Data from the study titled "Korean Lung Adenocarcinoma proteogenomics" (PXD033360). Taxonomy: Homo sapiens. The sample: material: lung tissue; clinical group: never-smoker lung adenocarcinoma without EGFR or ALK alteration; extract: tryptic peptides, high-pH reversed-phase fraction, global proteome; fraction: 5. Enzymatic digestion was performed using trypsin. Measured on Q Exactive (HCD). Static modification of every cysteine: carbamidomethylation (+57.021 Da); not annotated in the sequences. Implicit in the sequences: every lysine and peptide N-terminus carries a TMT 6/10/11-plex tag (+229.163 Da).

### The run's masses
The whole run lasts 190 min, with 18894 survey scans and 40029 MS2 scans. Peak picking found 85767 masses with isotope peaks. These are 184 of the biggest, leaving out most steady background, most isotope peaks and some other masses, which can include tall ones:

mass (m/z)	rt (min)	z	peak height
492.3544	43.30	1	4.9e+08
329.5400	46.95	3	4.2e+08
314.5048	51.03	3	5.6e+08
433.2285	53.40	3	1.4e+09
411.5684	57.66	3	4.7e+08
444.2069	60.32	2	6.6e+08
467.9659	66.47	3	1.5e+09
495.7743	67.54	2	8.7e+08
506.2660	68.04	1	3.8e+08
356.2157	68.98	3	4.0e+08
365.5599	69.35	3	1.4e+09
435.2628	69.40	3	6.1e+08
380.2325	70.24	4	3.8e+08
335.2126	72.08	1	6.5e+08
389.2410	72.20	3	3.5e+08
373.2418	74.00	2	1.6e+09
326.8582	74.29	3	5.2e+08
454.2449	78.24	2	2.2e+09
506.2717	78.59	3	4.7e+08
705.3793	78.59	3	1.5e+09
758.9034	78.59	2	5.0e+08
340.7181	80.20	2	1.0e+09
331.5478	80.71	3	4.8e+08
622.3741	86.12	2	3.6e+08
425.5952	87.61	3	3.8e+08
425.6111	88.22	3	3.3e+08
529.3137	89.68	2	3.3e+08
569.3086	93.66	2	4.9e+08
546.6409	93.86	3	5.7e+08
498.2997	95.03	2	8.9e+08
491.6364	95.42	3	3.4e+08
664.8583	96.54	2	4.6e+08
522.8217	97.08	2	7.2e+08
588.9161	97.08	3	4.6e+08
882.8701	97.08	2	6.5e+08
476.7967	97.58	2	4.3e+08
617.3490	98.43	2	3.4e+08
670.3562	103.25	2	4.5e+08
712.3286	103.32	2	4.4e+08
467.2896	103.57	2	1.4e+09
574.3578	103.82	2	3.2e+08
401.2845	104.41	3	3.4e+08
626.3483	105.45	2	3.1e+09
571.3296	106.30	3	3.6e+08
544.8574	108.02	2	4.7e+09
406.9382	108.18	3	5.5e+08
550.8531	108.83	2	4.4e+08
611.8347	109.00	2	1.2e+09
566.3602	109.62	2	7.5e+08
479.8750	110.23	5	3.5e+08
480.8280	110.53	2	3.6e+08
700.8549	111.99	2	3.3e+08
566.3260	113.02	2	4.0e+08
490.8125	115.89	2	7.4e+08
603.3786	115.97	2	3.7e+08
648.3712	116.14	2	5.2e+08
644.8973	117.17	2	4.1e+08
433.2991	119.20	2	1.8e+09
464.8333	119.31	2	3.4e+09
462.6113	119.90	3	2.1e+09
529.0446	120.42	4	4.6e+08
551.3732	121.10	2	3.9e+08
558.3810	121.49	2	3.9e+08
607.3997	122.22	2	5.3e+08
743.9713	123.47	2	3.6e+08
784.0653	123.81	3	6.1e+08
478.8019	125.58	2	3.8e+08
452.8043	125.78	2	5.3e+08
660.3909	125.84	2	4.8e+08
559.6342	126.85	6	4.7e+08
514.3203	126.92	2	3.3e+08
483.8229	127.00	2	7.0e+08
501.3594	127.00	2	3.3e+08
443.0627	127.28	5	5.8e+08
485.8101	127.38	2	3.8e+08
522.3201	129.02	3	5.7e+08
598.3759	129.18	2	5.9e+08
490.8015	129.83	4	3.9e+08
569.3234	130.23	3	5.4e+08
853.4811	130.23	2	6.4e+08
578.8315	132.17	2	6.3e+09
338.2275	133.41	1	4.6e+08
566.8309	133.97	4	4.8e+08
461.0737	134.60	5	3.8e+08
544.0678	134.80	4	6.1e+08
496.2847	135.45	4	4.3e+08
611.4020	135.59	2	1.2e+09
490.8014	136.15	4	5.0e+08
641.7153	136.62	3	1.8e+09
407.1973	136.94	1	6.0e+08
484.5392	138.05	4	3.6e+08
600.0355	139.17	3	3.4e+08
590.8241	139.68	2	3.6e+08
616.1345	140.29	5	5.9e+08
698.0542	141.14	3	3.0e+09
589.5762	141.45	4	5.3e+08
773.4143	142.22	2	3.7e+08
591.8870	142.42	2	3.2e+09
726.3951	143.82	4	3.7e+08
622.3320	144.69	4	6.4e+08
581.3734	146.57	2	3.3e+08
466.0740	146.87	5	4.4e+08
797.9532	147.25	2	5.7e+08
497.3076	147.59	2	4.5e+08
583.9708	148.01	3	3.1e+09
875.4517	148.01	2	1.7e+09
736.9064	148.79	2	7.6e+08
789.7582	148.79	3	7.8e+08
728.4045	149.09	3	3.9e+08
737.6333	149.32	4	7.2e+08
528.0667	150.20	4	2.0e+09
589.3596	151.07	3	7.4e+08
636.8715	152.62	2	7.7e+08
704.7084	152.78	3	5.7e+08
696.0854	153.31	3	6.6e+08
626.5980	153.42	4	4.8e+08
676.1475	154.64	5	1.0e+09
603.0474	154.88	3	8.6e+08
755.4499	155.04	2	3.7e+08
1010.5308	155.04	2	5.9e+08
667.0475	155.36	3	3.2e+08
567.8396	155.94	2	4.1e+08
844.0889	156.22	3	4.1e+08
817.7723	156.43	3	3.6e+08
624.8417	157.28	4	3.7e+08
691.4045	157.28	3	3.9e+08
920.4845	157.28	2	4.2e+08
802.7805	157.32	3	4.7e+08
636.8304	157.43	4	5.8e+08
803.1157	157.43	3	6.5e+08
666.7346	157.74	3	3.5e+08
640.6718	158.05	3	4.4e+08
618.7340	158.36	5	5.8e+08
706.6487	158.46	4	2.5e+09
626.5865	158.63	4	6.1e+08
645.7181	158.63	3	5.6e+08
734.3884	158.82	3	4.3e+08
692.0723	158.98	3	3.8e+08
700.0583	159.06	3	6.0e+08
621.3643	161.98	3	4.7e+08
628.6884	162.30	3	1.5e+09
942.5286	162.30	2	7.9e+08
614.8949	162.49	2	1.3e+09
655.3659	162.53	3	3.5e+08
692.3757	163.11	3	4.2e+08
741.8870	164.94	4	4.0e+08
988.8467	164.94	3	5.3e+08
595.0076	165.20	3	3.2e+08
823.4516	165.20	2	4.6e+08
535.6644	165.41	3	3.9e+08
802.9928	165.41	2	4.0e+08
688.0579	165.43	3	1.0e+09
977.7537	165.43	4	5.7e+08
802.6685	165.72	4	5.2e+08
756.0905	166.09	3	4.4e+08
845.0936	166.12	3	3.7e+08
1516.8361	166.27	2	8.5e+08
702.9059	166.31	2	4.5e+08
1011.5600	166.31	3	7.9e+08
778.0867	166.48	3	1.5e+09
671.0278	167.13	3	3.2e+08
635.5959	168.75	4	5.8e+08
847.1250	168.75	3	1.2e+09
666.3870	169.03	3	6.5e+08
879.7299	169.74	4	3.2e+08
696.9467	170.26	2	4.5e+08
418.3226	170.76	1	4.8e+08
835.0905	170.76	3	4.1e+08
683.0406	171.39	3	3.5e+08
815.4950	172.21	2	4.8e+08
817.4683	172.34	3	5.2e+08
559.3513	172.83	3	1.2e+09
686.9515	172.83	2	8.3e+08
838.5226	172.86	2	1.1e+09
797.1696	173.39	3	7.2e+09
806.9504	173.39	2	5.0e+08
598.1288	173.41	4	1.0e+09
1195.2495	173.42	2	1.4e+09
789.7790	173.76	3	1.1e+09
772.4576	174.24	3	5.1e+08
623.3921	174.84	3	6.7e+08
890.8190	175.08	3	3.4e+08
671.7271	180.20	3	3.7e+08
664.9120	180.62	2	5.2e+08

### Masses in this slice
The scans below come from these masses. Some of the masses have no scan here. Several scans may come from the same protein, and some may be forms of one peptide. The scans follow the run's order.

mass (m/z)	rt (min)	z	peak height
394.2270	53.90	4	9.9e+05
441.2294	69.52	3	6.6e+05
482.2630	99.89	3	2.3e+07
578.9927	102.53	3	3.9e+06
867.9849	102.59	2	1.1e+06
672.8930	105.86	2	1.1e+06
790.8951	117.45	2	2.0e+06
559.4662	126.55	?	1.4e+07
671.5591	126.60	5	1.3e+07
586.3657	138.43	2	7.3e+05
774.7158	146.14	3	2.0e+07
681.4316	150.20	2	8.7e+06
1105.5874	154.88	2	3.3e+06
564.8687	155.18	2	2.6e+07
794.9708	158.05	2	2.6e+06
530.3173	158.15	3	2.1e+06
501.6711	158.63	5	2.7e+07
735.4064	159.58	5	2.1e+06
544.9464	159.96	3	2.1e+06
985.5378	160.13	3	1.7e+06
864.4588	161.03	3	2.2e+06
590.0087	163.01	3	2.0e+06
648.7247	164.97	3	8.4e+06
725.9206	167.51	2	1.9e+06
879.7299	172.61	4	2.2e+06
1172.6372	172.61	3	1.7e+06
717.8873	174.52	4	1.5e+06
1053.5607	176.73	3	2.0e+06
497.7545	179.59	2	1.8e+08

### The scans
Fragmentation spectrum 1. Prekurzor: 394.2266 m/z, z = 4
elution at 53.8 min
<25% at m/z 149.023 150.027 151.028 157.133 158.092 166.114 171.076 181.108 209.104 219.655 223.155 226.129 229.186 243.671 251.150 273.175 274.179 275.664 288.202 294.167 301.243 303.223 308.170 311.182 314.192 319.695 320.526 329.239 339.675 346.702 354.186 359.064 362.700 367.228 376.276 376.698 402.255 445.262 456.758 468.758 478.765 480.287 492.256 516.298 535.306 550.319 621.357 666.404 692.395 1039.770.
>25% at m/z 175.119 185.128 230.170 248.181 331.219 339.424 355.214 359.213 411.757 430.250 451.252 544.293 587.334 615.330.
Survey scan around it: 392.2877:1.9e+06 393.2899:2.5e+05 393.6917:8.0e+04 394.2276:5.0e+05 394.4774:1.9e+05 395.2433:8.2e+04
Call: EANAHLAAVHRR 0.99
From: Vimentin-type intermediate filament-associated coiled-coil protein (VMAC, Q2NL98)
Ion assignments: y(1) at 175.119, y(2) at 331.219, y(2)(2+) at 166.114, y(5)(2+) at 319.695, y(6)(2+) at 355.214, y(7)(2+) at 411.757, y(8)(2+) at 480.287, y(8)(3+) at 320.526, b(1) at 359.213, b(2) at 430.250, b(3) at 544.293, b(4) at 615.330, b(5)(2+) at 376.698, b(7)(2+) at 468.758, y(1)-17 at 158.092, y(2)-17 at 314.192, y(3)-17 at 451.252, y(3)-17(2+) at 226.129, y(4)-17 at 550.319, y(4)-17(2+) at 275.664, y(5)-17 at 621.357, y(5)-17(2+) at 311.182, y(6)-17 at 692.395, y(6)-17(2+) at 346.702, a(2) at 402.255, a(3) at 516.298, a(4) at 587.334, int(LA-28) at 157.133, int(AH-28) at 181.108, int(LA) at 185.128, int(AH) at 209.104, int(HL-28) at 223.155, int(HL) at 251.150, int(HR) at 294.167, int(AVH) at 308.170, tag ion at 230.170

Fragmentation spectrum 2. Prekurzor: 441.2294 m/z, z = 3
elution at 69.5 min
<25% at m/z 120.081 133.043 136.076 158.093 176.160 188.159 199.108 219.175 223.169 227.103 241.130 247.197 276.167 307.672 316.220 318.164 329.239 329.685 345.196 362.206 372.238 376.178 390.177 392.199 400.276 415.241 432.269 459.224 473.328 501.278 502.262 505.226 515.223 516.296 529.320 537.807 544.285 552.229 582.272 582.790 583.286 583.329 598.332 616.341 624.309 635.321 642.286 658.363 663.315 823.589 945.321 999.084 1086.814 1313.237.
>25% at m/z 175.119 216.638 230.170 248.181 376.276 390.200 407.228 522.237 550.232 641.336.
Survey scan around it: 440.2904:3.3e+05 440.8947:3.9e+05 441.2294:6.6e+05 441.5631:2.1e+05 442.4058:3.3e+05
Call: CCIPETRR selected as M+1 0.95
From: Neurolysin, mitochondrial (NLN, Q9BYT8)
Ion assignments: y(1) at 175.119, y(3) at 432.269, y(3)(2+) at 216.638, y(5) at 658.363, y(5)(2+) at 329.685, b(1) at 390.200, b(2) at 550.232, b(3) at 663.315, y(1)-17 at 158.093, y(3)-17 at 415.241, y(4)-17 at 544.285, y(5)-17 at 641.336, a(1) at 362.206, a(2) at 522.237, a(3) at 635.321, int(PE-28) at 199.108, int(PE) at 227.103, C(cam) immonium at 133.043, tag ion at 230.170

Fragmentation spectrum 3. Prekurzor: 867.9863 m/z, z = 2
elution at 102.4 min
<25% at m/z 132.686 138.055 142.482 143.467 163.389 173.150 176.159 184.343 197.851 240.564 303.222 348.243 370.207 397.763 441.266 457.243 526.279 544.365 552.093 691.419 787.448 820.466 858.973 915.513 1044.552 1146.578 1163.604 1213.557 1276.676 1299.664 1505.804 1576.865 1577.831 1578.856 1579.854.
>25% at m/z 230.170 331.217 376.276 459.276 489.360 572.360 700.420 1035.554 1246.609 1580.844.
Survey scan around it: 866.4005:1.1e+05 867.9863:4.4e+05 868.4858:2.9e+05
Call: TQIQSQESDLK 0.99
From: Epidermal growth factor receptor substrate 15-like 1 (EPS15L1, Q9UBC2)
Ion assignments: y(1) at 376.276, y(2) at 489.360, y(4) at 691.419, y(5) at 820.466, y(7) at 1035.554, y(8) at 1163.604, b(1) at 331.217, b(2) at 459.276, b(3) at 572.360, b(4) at 700.420, b(5) at 787.448, b(6) at 915.513, b(7) at 1044.552, b(9) at 1246.609, y(8)-17 at 1146.578, b(2)-18 at 441.266, a(1) at 303.222, a(3) at 544.365, precursor-18(2+) at 858.973, int(QIQ) at 370.207, int(QIQS) at 457.243, tag ion at 230.170

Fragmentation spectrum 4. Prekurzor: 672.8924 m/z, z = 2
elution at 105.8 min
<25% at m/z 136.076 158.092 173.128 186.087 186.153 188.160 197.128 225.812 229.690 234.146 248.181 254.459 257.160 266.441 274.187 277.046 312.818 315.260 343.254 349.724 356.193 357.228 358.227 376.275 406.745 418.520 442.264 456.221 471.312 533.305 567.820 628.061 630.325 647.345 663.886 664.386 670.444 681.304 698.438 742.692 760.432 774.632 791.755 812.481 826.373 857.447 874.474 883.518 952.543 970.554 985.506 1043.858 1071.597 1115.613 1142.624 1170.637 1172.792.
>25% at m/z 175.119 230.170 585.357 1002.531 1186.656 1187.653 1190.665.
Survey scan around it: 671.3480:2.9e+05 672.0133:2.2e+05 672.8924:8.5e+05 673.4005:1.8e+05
Call: IQNLNASTVR 0.99
From: F-box/WD repeat-containing protein 5 (FBXW5, Q969U6)
Ion assignments: y(1) at 175.119, y(2) at 274.187, y(5) at 533.305, y(6) at 647.345, y(7) at 760.432, y(8) at 874.474, y(9) at 1002.531, b(1) at 343.254, b(2) at 471.312, b(3) at 585.357, b(4) at 698.438, b(5) at 812.481, b(6) at 883.518, b(7) at 970.554, b(8) at 1071.597, y(1)-17 at 158.092, y(2)-17 at 257.160, y(3)-18 at 357.228, y(6)-17 at 630.325, y(8)-17 at 857.447, y(9)-17 at 985.506, b(7)-18 at 952.543, a(1) at 315.260, a(4) at 670.444, precursor-18(2+) at 663.886, precursor-17(2+) at 664.386, int(NA) at 186.087, int(QNL) at 356.193, tag ion at 230.170

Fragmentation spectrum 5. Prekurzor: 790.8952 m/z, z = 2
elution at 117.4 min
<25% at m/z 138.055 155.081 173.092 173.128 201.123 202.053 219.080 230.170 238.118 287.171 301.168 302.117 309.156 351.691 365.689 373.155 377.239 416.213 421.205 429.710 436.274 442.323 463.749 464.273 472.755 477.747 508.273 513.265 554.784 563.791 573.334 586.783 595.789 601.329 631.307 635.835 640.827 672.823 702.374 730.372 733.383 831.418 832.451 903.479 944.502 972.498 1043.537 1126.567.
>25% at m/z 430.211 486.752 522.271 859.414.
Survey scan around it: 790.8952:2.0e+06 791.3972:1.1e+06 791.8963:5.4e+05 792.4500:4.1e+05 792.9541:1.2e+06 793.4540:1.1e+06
Call: FSHEEIAM[Oxidation]ATVT 0.99
From: Fructose-bisphosphate aldolase A (ALDOA, P04075)
Ion assignments: b(1) at 377.239, b(2) at 464.273, b(3) at 601.329, b(4) at 730.372, b(5) at 859.414, b(6) at 972.498, b(6)(2+) at 486.752, b(7) at 1043.537, b(7)(2+) at 522.271, b(8)(2+) at 595.789, b(9)(2+) at 631.307, y(2)-18 at 201.123, b(6)-18(2+) at 477.747, b(7)-18(2+) at 513.265, b(8)-64 at 1126.567, b(8)-18(2+) at 586.783, b(10)-18(2+) at 672.823, a(2) at 436.274, a(3) at 573.334, a(4) at 702.374, a(5) at 831.418, a(6) at 944.502, int(AT-18) at 155.081, int(AT) at 173.092, int(AM[Oxidation]) at 219.080, tag ion at 230.170

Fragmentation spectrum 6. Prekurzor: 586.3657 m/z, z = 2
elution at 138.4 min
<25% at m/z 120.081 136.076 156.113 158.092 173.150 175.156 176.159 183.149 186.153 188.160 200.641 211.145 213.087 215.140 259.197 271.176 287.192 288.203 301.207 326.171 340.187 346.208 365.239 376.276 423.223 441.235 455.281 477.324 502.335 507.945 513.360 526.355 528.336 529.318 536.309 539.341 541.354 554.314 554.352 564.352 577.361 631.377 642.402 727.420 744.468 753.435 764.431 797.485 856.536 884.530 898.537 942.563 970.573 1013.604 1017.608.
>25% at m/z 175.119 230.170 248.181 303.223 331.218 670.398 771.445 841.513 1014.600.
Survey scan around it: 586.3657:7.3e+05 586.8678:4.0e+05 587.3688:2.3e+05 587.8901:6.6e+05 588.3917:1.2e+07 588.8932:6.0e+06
Call: TPIETLIR 0.99
From: Nuclear receptor subfamily 2 group F member 6 (NR2F6, P10588) (or a close relative)
Ion assignments: y(1) at 175.119, y(2) at 288.203, y(4) at 502.335, y(5) at 631.377, y(6) at 744.468, y(7) at 841.513, b(1) at 331.218, b(3) at 541.354, b(4) at 670.398, b(5) at 771.445, b(6) at 884.530, y(1)-17 at 158.092, y(2)-17 at 271.176, b(5)-18 at 753.435, a(1) at 303.223, a(3) at 513.360, a(4) at 642.402, a(6) at 856.536, precursor-18(2+) at 577.361, int(PIE) at 340.187, int(PIET) at 441.235, tag ion at 230.170

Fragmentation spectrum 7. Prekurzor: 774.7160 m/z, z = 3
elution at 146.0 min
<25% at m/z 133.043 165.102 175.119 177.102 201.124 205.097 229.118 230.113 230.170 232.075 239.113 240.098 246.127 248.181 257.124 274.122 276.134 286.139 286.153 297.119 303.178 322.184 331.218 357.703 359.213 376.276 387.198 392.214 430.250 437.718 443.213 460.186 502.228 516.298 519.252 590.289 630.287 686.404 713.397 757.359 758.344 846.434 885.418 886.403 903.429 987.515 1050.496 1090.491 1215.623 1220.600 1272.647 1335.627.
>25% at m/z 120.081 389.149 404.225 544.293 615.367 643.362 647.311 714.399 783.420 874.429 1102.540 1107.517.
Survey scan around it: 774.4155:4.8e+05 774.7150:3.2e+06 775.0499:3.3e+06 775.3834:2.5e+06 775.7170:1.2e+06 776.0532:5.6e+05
Call: EANVACLDLGFQQGADTQR 0.99
From: Complement factor I (CFI, P05156)
Ion assignments: y(1) at 175.119, y(2) at 303.178, y(3) at 404.225, y(4) at 519.252, y(5) at 590.289, y(6) at 647.311, y(8) at 903.429, y(9) at 1050.496, y(10) at 1107.517, y(11) at 1220.600, y(12) at 1335.627, b(1) at 359.213, b(2) at 430.250, b(3) at 544.293, b(4) at 643.362, b(5) at 714.399, b(6) at 874.429, b(7) at 987.515, b(8) at 1102.540, b(9) at 1215.623, b(10) at 1272.647, y(2)-17 at 286.153, y(3)-17 at 387.198, y(4)-17 at 502.228, y(6)-17 at 630.287, y(7)-18 at 757.359, y(7)-17 at 758.344, y(8)-18 at 885.418, y(8)-17 at 886.403, y(8)-18(2+) at 443.213, y(10)-17 at 1090.491, a(1) at 331.218, a(3) at 516.298, a(4) at 615.367, a(5) at 686.404, a(6) at 846.434, int(GF-28) at 177.102, int(LD-28) at 201.124, int(GF) at 205.097, int(LD) at 229.118, int(TQ) at 230.113, int(AC) at 232.075, int(CL-28) at 246.127, int(QQ) at 257.124, int(CL) at 274.122, int(FQ) at 276.134, int(DLG) at 286.139, int(CLD) at 389.149, int(ACLD) at 460.186, F immonium at 120.081, C(cam) immonium at 133.043, tag ion at 230.170

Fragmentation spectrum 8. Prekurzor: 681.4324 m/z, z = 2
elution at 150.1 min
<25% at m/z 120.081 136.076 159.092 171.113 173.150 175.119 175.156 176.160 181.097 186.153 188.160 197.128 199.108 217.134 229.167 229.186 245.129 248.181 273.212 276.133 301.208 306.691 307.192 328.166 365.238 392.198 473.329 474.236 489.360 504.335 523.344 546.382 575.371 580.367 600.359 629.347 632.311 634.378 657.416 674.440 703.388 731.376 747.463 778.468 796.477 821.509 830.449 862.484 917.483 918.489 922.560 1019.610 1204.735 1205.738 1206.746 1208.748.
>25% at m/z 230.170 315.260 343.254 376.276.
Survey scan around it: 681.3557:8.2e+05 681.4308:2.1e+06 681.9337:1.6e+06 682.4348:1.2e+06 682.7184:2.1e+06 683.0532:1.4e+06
Call: IPTFQGLK 0.99
From: N-acetylneuraminate lyase (NPL, Q9BXD5)
Ion assignments: y(1) at 376.276, y(2) at 489.360, y(3) at 546.382, y(4) at 674.440, y(5) at 821.509, y(6) at 922.560, y(7) at 1019.610, b(1) at 343.254, y(4)-17 at 657.416, b(3)-18 at 523.344, a(1) at 315.260, int(PTFQ) at 474.236, F immonium at 120.081, tag ion at 230.170

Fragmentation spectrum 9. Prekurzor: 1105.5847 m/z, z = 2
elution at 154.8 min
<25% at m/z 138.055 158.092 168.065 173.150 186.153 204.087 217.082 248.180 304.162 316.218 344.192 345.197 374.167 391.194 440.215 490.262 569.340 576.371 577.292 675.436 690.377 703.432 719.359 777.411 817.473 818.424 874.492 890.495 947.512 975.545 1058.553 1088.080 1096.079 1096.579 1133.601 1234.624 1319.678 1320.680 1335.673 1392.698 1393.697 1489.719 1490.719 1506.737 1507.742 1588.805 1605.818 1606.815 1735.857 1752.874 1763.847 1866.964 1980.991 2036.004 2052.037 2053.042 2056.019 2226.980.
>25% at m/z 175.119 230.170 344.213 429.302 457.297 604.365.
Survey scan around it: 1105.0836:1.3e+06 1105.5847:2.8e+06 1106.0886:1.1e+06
Call: NIFVNGTTGEGLSLSVSER selected as M+1 0.99
From: N-acetylneuraminate lyase (NPL, Q9BXD5)
Ion assignments: y(1) at 175.119, y(2) at 304.162, y(3) at 391.194, y(4) at 490.262, y(5) at 577.292, y(6) at 690.377, y(7) at 777.411, y(8) at 890.495, y(9) at 947.512, y(12) at 1234.624, y(13) at 1335.673, y(14) at 1392.698, y(15) at 1506.737, y(16) at 1605.818, y(17) at 1752.874, b(1) at 344.213, b(2) at 457.297, b(3) at 604.365, b(4) at 703.432, b(5) at 817.473, b(6) at 874.492, b(7) at 975.545, b(11) at 1319.678, y(1)-17 at 158.092, y(3)-17 at 374.167, y(10)-18 at 1058.553, y(15)-17 at 1489.719, y(17)-17 at 1735.857, a(1) at 316.218, a(2) at 429.302, a(3) at 576.371, a(4) at 675.436, precursor-18(2+) at 1096.079, precursor-17(2+) at 1096.579, int(SE) at 217.082, tag ion at 230.170, b(11) 13C at 1320.680, y(14) 13C at 1393.697, y(15)-17 13C at 1490.719, y(15) 13C at 1507.742, y(16) 13C at 1606.815

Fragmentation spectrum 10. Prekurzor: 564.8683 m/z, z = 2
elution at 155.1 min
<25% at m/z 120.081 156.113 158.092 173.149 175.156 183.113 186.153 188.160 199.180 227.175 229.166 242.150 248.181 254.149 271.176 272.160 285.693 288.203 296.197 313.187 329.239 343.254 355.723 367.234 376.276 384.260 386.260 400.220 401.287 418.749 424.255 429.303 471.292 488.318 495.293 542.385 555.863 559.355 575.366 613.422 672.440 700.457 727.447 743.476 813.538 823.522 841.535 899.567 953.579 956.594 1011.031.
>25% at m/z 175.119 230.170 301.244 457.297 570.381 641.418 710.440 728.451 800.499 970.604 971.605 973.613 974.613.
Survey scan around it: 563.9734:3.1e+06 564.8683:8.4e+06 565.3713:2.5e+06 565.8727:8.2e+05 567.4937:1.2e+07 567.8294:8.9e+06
Call: VGALASLIR 0.99
From: Carboxypeptidase Q (CPQ, Q9Y646)
Ion assignments: y(1) at 175.119, y(2) at 288.203, y(3) at 401.287, y(4) at 488.318, y(5) at 559.355, y(6) at 672.440, y(7) at 743.476, y(8) at 800.499, b(1) at 329.239, b(2) at 386.260, b(3) at 457.297, b(4) at 570.381, b(5) at 641.418, b(6) at 728.451, b(7) at 841.535, y(1)-17 at 158.092, y(2)-17 at 271.176, y(3)-17 at 384.260, y(4)-17 at 471.292, b(6)-18 at 710.440, b(7)-18 at 823.522, a(1) at 301.244, a(3) at 429.303, a(4) at 542.385, a(5) at 613.422, a(6) at 700.457, a(7) at 813.538, precursor-18(2+) at 555.863, int(LI-28) at 199.180, int(LI) at 227.175, int(GAL) at 242.150, int(LAS-18) at 254.149, int(LAS) at 272.160, int(GALA) at 313.187, tag ion at 230.170

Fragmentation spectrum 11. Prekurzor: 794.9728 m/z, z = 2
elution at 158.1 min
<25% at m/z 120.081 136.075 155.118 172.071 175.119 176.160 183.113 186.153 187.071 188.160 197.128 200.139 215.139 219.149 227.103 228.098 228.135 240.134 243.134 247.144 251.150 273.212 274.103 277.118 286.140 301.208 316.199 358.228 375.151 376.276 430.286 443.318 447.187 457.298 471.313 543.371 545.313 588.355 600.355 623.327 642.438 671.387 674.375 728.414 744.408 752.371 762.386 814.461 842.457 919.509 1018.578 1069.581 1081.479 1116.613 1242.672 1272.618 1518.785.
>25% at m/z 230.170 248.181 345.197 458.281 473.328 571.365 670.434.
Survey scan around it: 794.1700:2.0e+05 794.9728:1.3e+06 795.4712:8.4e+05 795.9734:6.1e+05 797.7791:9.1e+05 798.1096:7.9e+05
Call: DILVPSFDPK 0.99
From: Alpha-1,6-mannosylglycoprotein 6-beta-N-acetylglucosaminyltransferase A (MGAT5, Q09328)
Ion assignments: y(1) at 376.276, y(2) at 473.328, y(3) at 588.355, y(6) at 919.509, y(7) at 1018.578, b(1) at 345.197, b(2) at 458.281, b(3) at 571.365, b(4) at 670.434, b(8) at 1116.613, a(2) at 430.286, a(3) at 543.371, a(4) at 642.438, int(VP) at 197.128, int(PSFD) at 447.187, F immonium at 120.081, tag ion at 230.170

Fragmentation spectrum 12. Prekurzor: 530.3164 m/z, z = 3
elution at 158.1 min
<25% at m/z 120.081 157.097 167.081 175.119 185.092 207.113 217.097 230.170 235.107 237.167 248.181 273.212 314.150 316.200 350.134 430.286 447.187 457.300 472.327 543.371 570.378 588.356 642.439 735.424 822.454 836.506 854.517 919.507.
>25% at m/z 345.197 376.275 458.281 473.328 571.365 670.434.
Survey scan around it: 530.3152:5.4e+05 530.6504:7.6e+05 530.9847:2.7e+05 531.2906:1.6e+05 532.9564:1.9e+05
The same neutral mass as scan 11, in a different charge state and at about the same time. Shared peaks include that scan's b(1), b(2), b(3), b(4), y(1), y(2), y(3) and y(6).
Call: DILVPSFDPK 0.99
From: Alpha-1,6-mannosylglycoprotein 6-beta-N-acetylglucosaminyltransferase A (MGAT5, Q09328)
Ion assignments: y(1) at 376.275, y(2) at 473.328, y(2)(2+) at 237.167, y(3) at 588.356, y(4) at 735.424, y(5) at 822.454, y(6) at 919.507, b(1) at 345.197, b(2) at 458.281, b(3) at 571.365, b(4) at 670.434, b(6) at 854.517, b(6)-18 at 836.506, a(2) at 430.286, a(3) at 543.371, a(4) at 642.439, int(PS-28) at 157.097, int(PS-18) at 167.081, int(PS) at 185.092, int(SF-28) at 207.113, int(SF-18) at 217.097, int(SF) at 235.107, int(SFD) at 350.134, int(PSFD) at 447.187, F immonium at 120.081, tag ion at 230.170

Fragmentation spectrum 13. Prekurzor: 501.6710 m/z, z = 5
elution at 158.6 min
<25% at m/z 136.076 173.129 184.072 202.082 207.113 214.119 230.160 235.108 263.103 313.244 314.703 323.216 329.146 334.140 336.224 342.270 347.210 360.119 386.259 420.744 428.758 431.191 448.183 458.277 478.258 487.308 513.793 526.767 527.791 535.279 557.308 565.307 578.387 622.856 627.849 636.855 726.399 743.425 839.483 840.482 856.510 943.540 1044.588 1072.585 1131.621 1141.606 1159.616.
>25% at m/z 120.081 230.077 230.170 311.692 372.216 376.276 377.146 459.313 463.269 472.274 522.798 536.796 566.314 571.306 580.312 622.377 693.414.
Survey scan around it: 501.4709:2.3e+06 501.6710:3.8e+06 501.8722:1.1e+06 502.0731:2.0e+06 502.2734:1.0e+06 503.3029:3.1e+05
Call: RLEDLSESIVNDFAYM[Oxidation]K 0.90
From: Transmembrane emp24 domain-containing protein 10 (TMED10, P49755)
Ion assignments: y(1) at 376.276, b(3)(2+) at 314.703, b(4) at 743.425, b(4)(2+) at 372.216, b(5) at 856.510, b(5)(2+) at 428.758, b(6) at 943.540, b(6)(2+) at 472.274, b(7) at 1072.585, b(7)(2+) at 536.796, b(8) at 1159.616, b(8)(2+) at 580.312, b(9)(2+) at 636.855, y(2)-64 at 459.313, y(3)-64 at 622.377, y(4)-64 at 693.414, y(5)-64 at 840.482, b(4)-17 at 726.399, b(5)-17 at 839.483, b(6)-18(2+) at 463.269, b(7)-18(2+) at 527.791, b(8)-18 at 1141.606, b(8)-18(2+) at 571.306, b(9)-18(2+) at 627.849, a(7) at 1044.588, a(8) at 1131.621, int(ND-28) at 202.082, int(AY-28) at 207.113, int(VN) at 214.119, int(ND) at 230.077, int(AY) at 235.108, int(DF) at 263.103, int(VND) at 329.146, int(DFA) at 334.140, int(NDF) at 377.146, int(NDFA) at 448.183, F immonium at 120.081, Y immonium at 136.076, tag ion at 230.170

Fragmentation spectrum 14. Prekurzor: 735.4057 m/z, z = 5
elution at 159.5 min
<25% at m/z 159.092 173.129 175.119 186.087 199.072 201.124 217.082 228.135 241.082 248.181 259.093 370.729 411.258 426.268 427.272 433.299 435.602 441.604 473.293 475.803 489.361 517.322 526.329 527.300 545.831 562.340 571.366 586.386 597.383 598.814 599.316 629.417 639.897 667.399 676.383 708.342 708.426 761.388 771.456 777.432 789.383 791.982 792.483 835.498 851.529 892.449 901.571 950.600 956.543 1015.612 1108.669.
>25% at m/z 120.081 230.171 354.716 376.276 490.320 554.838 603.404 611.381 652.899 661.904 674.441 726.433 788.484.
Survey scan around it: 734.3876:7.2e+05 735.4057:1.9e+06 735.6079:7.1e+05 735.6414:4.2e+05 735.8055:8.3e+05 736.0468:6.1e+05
Call: RTVPPAVTGITFLSGGQSEEEASINLNAINK selected as M+1 0.98
From: Fructose-bisphosphate aldolase A (ALDOA, P04075)
Ion assignments: y(1) at 376.276, y(2) at 490.320, y(3) at 603.404, y(4) at 674.441, y(5) at 788.484, y(6) at 901.571, y(7) at 1015.612, b(3) at 586.386, b(6) at 851.529, b(6)(2+) at 426.268, b(7) at 950.600, b(7)(2+) at 475.803, b(8)(2+) at 526.329, b(9) at 1108.669, b(9)(2+) at 554.838, b(10)(2+) at 611.381, b(11)(2+) at 661.904, b(13)(2+) at 791.982, b(14)(2+) at 835.498, b(17)(2+) at 956.543, y(2)-17 at 473.293, y(5)-17 at 771.456, b(8)-18(2+) at 517.322, b(9)-18(2+) at 545.831, b(11)-18(2+) at 652.899, b(12)-18(2+) at 726.433, int(TV-28) at 173.129, int(GQ) at 186.087, int(SE-18) at 199.072, int(TV) at 201.124, int(SE) at 217.082, int(IN) at 228.135, int(EE-18) at 241.082, int(EE) at 259.093, F immonium at 120.081, tag ion at 230.171, b(13)(2+) 13C at 792.483

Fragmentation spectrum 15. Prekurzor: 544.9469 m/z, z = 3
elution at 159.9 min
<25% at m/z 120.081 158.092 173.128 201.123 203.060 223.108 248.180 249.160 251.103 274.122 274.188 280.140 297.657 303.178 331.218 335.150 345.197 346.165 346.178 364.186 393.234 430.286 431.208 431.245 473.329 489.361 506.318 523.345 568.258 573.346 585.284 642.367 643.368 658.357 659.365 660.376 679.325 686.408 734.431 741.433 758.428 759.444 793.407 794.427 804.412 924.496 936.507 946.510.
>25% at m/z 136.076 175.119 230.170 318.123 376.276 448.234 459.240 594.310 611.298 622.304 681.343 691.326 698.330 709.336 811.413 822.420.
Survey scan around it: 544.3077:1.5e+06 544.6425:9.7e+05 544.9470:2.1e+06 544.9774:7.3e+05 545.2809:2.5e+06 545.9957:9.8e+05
Call: DNYSLLSYICR 0.99
From: Rho GTPase-activating protein 25 (ARHGAP25, P42331)
Ion assignments: y(1) at 175.119, y(2) at 335.150, y(3) at 448.234, y(4) at 611.298, y(5) at 698.330, y(6) at 811.413, y(7) at 924.496, b(1) at 345.197, b(2) at 459.240, b(3) at 622.304, b(4) at 709.336, b(5) at 822.420, y(1)-17 at 158.092, y(2)-17 at 318.123, y(3)-17 at 431.208, y(6)-18 at 793.407, b(4)-18 at 691.326, b(5)-18 at 804.412, a(2) at 431.245, a(3) at 594.310, a(4) at 681.343, a(5) at 794.427, int(SL-28) at 173.128, int(SL) at 201.123, int(YS-28) at 223.108, int(YS) at 251.103, int(IC) at 274.122, int(YSL-18) at 346.178, int(YSL) at 364.186, Y immonium at 136.076, tag ion at 230.170

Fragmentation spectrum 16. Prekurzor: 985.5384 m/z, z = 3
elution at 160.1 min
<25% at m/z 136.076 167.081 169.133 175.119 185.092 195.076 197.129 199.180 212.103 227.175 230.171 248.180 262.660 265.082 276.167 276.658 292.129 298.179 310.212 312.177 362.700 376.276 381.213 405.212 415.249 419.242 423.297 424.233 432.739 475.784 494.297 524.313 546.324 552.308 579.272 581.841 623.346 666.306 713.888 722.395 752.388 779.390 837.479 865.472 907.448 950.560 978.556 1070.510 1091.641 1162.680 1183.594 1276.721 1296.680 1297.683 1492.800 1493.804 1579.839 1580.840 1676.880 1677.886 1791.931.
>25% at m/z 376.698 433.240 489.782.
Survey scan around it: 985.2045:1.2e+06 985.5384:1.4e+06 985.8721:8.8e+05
Call: no confident match

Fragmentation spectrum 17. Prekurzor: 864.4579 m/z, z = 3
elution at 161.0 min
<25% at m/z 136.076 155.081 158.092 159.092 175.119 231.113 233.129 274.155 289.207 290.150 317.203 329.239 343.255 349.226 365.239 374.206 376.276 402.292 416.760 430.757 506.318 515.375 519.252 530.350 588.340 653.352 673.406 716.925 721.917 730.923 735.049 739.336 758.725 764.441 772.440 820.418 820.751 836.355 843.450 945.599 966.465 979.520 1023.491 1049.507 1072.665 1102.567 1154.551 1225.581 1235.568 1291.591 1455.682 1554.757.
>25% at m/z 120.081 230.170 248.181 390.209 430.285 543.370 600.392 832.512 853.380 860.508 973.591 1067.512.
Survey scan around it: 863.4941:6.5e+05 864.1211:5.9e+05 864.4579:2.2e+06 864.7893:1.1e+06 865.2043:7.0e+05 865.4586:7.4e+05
Call: SLLGPYLVFM[Oxidation]ASTINGYEGTGR 0.90
From: RNA cytidine acetyltransferase (NAT10, Q9H0A0)
Ion assignments: y(1) at 175.119, y(4) at 390.209, y(5) at 519.252, y(7) at 739.336, y(8) at 853.380, y(9) at 966.465, y(10) at 1067.512, y(11) at 1154.551, y(12) at 1225.581, b(1) at 317.203, b(2) at 430.285, b(3) at 543.370, b(4) at 600.392, b(6) at 860.508, b(7) at 973.591, b(8) at 1072.665, y(1)-17 at 158.092, y(8)-17 at 836.355, y(10)-18 at 1049.507, y(14)-64 at 1455.682, y(15)-64 at 1554.757, a(1) at 289.207, a(2) at 402.292, a(3) at 515.375, a(6) at 832.512, a(7) at 945.599, int(GP) at 155.081, int(PYL) at 374.206, F immonium at 120.081, Y immonium at 136.076, tag ion at 230.170

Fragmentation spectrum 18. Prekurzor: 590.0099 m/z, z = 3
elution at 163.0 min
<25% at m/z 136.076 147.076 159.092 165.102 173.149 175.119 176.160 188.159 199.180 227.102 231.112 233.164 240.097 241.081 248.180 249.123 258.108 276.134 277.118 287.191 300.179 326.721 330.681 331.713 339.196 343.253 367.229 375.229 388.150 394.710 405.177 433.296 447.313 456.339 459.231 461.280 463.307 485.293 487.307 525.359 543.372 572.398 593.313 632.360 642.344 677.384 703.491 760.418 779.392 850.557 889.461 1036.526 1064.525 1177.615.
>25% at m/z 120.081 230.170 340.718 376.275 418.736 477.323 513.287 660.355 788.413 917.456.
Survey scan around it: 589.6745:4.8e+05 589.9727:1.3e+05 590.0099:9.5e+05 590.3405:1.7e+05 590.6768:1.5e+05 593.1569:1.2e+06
Call: GPEFQEFLLTK selected as M+1 0.99
From: Rap1 GTPase-activating protein 1 (RAP1GAP, P47736)
Ion assignments: y(1) at 376.275, y(2) at 477.323, y(4) at 703.491, y(5) at 850.557, b(1) at 287.191, b(3) at 513.287, b(4) at 660.355, b(5) at 788.413, b(6) at 917.456, b(7) at 1064.525, b(8) at 1177.615, y(3)-18 at 572.398, b(4)-18 at 642.344, a(3) at 485.293, a(4) at 632.360, a(5) at 760.418, a(6) at 889.461, a(7) at 1036.526, int(PE) at 227.102, int(QE-18) at 240.097, int(EF-28) at 249.123, int(QE) at 258.108, int(FQ) at 276.134, int(EF) at 277.118, int(EFQ) at 405.177, F immonium at 120.081, tag ion at 230.170

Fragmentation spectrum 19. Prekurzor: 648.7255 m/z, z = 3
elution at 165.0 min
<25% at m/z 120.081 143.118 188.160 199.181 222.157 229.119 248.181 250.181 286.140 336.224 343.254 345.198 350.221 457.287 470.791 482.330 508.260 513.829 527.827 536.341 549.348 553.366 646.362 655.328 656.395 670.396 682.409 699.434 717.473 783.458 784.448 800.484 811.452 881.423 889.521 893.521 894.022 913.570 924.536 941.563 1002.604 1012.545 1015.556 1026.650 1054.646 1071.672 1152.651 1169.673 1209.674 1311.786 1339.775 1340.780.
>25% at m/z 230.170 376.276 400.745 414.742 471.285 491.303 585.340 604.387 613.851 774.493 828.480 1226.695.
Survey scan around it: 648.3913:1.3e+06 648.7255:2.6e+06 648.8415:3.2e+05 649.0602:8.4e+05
Call: IRAEELLDGILDK selected as M+1 0.99
From: N-acetylneuraminate lyase (NPL, Q9BXD5)
Ion assignments: y(1) at 376.276, y(2) at 491.303, y(3) at 604.387, y(4) at 717.473, y(5) at 774.493, y(6) at 889.521, y(7) at 1002.604, b(1) at 343.254, b(2)(2+) at 250.181, b(4) at 699.434, b(4)(2+) at 350.221, b(5) at 828.480, b(5)(2+) at 414.742, b(6) at 941.563, b(6)(2+) at 471.285, b(7) at 1054.646, b(7)(2+) at 527.827, b(8) at 1169.673, b(8)(2+) at 585.340, b(9) at 1226.695, b(9)(2+) at 613.851, b(10) at 1339.775, b(10)(2+) at 670.396, b(12)(2+) at 784.448, b(2)-17 at 482.330, b(3)-17 at 553.366, b(4)-17 at 682.409, b(5)-17 at 811.452, b(6)-17 at 924.536, b(8)-17 at 1152.651, b(9)-17 at 1209.674, a(5) at 800.484, a(6) at 913.570, a(7) at 1026.650, a(10) at 1311.786, int(LD) at 229.119, int(LDG) at 286.140, tag ion at 230.170, b(10) 13C at 1340.780

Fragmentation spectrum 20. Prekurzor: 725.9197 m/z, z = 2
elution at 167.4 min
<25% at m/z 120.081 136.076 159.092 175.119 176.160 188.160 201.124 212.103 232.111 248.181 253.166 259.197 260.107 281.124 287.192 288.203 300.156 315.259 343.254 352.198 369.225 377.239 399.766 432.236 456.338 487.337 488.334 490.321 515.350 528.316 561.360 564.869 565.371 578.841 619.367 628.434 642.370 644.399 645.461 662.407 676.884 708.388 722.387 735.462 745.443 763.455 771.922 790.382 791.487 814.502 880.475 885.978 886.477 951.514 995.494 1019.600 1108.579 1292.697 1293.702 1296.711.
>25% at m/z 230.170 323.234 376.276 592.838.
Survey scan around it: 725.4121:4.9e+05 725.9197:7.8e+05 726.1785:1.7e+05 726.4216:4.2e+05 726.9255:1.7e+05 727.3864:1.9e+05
Call: LLFSTVEWAR 0.90
From: Nuclear receptor subfamily 2 group F member 6 (NR2F6, P10588)
Ion assignments: y(1) at 175.119, y(3) at 432.236, y(8) at 995.494, y(9) at 1108.579, b(1) at 343.254, b(2) at 456.338, b(5) at 791.487, b(7) at 1019.600, a(1) at 315.259, F immonium at 120.081, W immonium at 159.092, tag ion at 230.170

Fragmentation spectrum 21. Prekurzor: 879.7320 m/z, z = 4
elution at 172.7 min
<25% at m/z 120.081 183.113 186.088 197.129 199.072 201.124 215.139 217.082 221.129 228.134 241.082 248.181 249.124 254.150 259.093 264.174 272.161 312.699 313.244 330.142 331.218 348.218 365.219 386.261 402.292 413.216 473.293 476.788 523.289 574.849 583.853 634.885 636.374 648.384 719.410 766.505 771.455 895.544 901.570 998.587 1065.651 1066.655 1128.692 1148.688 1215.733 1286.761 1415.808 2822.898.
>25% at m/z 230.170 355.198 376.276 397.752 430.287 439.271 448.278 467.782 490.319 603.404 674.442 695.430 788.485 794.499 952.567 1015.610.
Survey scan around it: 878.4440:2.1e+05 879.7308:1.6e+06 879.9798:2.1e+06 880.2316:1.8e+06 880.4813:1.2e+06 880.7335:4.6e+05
Call: TVPPAVTGITFLSGGQSEEEASINLNAINK 0.99
From: Fructose-bisphosphate aldolase A (ALDOA, P04075)
Ion assignments: y(1) at 376.276, y(2) at 490.319, y(3) at 603.404, y(4) at 674.442, y(5) at 788.485, y(6) at 901.570, y(7) at 1015.610, y(8) at 1128.692, y(9) at 1215.733, y(10) at 1286.761, y(11) at 1415.808, b(1) at 331.218, b(2) at 430.287, b(5) at 695.430, b(6) at 794.499, b(7) at 895.544, b(8) at 952.567, b(9) at 1065.651, y(2)-17 at 473.293, y(5)-17 at 771.455, y(7)-17 at 998.587, y(10)-18(2+) at 634.885, b(10)-18 at 1148.688, a(2) at 402.292, a(6) at 766.505, int(VT-18) at 183.113, int(GQ) at 186.088, int(VP) at 197.129, int(SE-18) at 199.072, int(VT) at 201.124, int(IT) at 215.139, int(SE) at 217.082, int(TF-28) at 221.129, int(IN) at 228.134, int(EE-18) at 241.082, int(TF) at 249.124, int(AVT-18) at 254.150, int(EE) at 259.093, int(AVT) at 272.161, int(SGGQ) at 330.142, int(VPPA) at 365.219, int(NLNA) at 413.216, int(PPAVTG) at 523.289, F immonium at 120.081, tag ion at 230.170, b(9) 13C at 1066.655

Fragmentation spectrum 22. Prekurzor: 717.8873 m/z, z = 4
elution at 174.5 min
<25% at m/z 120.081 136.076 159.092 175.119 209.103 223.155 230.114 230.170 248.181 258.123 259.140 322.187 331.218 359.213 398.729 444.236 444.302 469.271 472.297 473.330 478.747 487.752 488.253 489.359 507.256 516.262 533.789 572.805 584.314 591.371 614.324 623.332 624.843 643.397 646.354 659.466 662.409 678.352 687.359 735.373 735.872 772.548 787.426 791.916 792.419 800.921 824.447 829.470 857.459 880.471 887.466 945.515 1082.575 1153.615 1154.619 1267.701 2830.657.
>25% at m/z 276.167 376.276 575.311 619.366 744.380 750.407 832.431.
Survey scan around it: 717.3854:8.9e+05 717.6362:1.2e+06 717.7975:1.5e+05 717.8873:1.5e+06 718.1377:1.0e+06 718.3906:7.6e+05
Call: EIFMHSGLTQNLLAHIWALADTR selected as M+2 0.99
From: Epidermal growth factor receptor substrate 15-like 1 (EPS15L1, Q9UBC2)
Ion assignments: y(1) at 175.119, y(2) at 276.167, y(5) at 575.311, y(6) at 646.354, y(7) at 832.431, y(8) at 945.515, y(9) at 1082.575, y(10) at 1153.615, b(1) at 359.213, b(2) at 472.297, b(3) at 619.366, b(4) at 750.407, b(5) at 887.466, b(5)(2+) at 444.236, b(6)(2+) at 487.752, b(7)(2+) at 516.262, b(8)(2+) at 572.805, b(9)(2+) at 623.332, b(10)(2+) at 687.359, b(11)(2+) at 744.380, b(12)(2+) at 800.921, b(13)(2+) at 857.459, y(2)-17 at 259.140, y(11)-18(2+) at 624.843, b(6)-18(2+) at 478.747, b(7)-18(2+) at 507.256, b(9)-18(2+) at 614.324, b(10)-18(2+) at 678.352, b(11)-18(2+) at 735.373, b(11)-17(2+) at 735.872, b(12)-18(2+) at 791.916, a(1) at 331.218, a(2) at 444.302, a(3) at 591.371, int(AH) at 209.103, int(TQ) at 230.114, int(WA) at 258.123, int(LAH) at 322.187, F immonium at 120.081, W immonium at 159.092, tag ion at 230.170, b(6)(2+) 13C at 488.253, b(12)-18(2+) 13C at 792.419, y(10) 13C at 1154.619

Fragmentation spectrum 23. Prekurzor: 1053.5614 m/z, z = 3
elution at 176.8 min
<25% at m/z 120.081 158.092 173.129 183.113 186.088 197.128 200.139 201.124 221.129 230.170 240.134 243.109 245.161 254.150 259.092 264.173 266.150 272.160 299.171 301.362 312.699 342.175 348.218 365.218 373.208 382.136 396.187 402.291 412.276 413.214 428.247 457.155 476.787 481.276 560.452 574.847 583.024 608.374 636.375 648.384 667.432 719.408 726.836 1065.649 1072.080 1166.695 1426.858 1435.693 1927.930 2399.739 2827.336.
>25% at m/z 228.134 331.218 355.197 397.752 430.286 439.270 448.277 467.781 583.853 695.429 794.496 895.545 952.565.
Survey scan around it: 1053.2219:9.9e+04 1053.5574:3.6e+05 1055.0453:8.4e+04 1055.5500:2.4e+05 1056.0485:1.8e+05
Compared with scan 21, the neutral mass is about 357.24 Da lighter. Shared peaks include that scan's b(1), b(2), b(5), b(6), b(7), b(8) and b(9).
Call: TVPPAVTGITFLSGGQSEEEASINLNAIN 0.90
From: Fructose-bisphosphate aldolase A (ALDOA, P04075)
Ion assignments: b(1) at 331.218, b(2) at 430.286, b(5) at 695.429, b(6) at 794.496, b(7) at 895.545, b(8) at 952.565, b(9) at 1065.649, b(10) at 1166.695, b(12) at 1426.858, y(2)-18 at 228.134, y(3)-18 at 299.171, y(4)-18 at 413.214, b(2)-18 at 412.276, a(2) at 402.291, a(5) at 667.432, int(GQ-28) at 158.092, int(VT-28) at 173.129, int(VT-18) at 183.113, int(GQ) at 186.088, int(VP) at 197.128, int(VT) at 201.124, int(GGQ) at 243.109, int(AVT-18) at 254.150, int(EE) at 259.092, int(PPA) at 266.150, int(AVT) at 272.160, int(NLN) at 342.175, int(VPPA) at 365.218, int(TGIT) at 373.208, int(SINL) at 428.247, F immonium at 120.081, tag ion at 230.170

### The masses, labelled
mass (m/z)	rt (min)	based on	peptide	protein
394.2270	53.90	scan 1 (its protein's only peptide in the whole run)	EANAHLAAVHRR	VMAC (rests on one peptide)
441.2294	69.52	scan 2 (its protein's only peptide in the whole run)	CCIPETRR selected as M+1	NLN (rests on one peptide)
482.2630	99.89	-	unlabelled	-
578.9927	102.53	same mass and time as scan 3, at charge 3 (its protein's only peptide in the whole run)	TQIQSQESDLK	EPS15L1 (rests on one peptide)
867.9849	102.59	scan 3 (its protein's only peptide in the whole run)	TQIQSQESDLK	EPS15L1 (rests on one peptide)
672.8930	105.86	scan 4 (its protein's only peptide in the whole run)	IQNLNASTVR	FBXW5 (rests on one peptide)
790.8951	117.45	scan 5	FSHEEIAM[Oxidation]ATVT	ALDOA
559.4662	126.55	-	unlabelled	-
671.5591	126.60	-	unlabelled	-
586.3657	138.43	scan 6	TPIETLIR	NR2F6 (or a close relative)
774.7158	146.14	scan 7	EANVACLDLGFQQGADTQR	CFI
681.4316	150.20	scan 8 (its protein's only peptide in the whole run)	IPTFQGLK	NPL (rests on one peptide)
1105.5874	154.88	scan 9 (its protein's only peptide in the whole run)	NIFVNGTTGEGLSLSVSER selected as M+1	NPL (rests on one peptide)
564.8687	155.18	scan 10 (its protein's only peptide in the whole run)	VGALASLIR	CPQ (rests on one peptide)
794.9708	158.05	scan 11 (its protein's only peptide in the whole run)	DILVPSFDPK	MGAT5 (rests on one peptide)
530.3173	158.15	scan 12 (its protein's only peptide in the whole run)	DILVPSFDPK	MGAT5 (rests on one peptide)
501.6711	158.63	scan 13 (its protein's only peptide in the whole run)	RLEDLSESIVNDFAYM[Oxidation]K	TMED10 (rests on one peptide)
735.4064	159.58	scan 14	RTVPPAVTGITFLSGGQSEEEASINLNAINK selected as M+1	ALDOA
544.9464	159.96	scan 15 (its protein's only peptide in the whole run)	DNYSLLSYICR	ARHGAP25 (rests on one peptide)
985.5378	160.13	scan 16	unlabelled	-
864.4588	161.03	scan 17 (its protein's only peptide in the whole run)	SLLGPYLVFM[Oxidation]ASTINGYEGTGR	NAT10 (rests on one peptide)
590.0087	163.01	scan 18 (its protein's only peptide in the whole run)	GPEFQEFLLTK selected as M+1	RAP1GAP (rests on one peptide)
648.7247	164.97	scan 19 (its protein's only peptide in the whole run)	IRAEELLDGILDK selected as M+1	NPL (rests on one peptide)
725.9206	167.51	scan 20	LLFSTVEWAR	NR2F6
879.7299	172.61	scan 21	TVPPAVTGITFLSGGQSEEEASINLNAINK	ALDOA
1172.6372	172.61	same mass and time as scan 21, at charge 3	TVPPAVTGITFLSGGQSEEEASINLNAINK	ALDOA
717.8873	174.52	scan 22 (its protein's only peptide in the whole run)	EIFMHSGLTQNLLAHIWALADTR selected as M+2	EPS15L1 (rests on one peptide)
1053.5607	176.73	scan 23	TVPPAVTGITFLSGGQSEEEASINLNAIN	ALDOA
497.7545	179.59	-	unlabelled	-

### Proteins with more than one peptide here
- Scans 3 and 22: 2 peptides of Epidermal growth factor receptor substrate 15-like 1 (EPS15L1, Q9UBC2). These scans cover residues 301-323 and 482-492 of its 864 residues.
- Scans 5, 14, 21 and 23: 4 peptides of Fructose-bisphosphate aldolase A (ALDOA, P04075). These scans cover residues 244-255 and 259-289 of its 364 residues.
- Scans 6 and 20: 2 peptides of Nuclear receptor subfamily 2 group F member 6 (NR2F6, P10588). These scans cover residues 209-218 and 380-387 of its 404 residues. 1 of the peptides could also come from a close relative.
- Scans 8, 9 and 19: 3 peptides of N-acetylneuraminate lyase (NPL, Q9BXD5). These scans cover residues 45-63 and 153-173 of its 320 residues.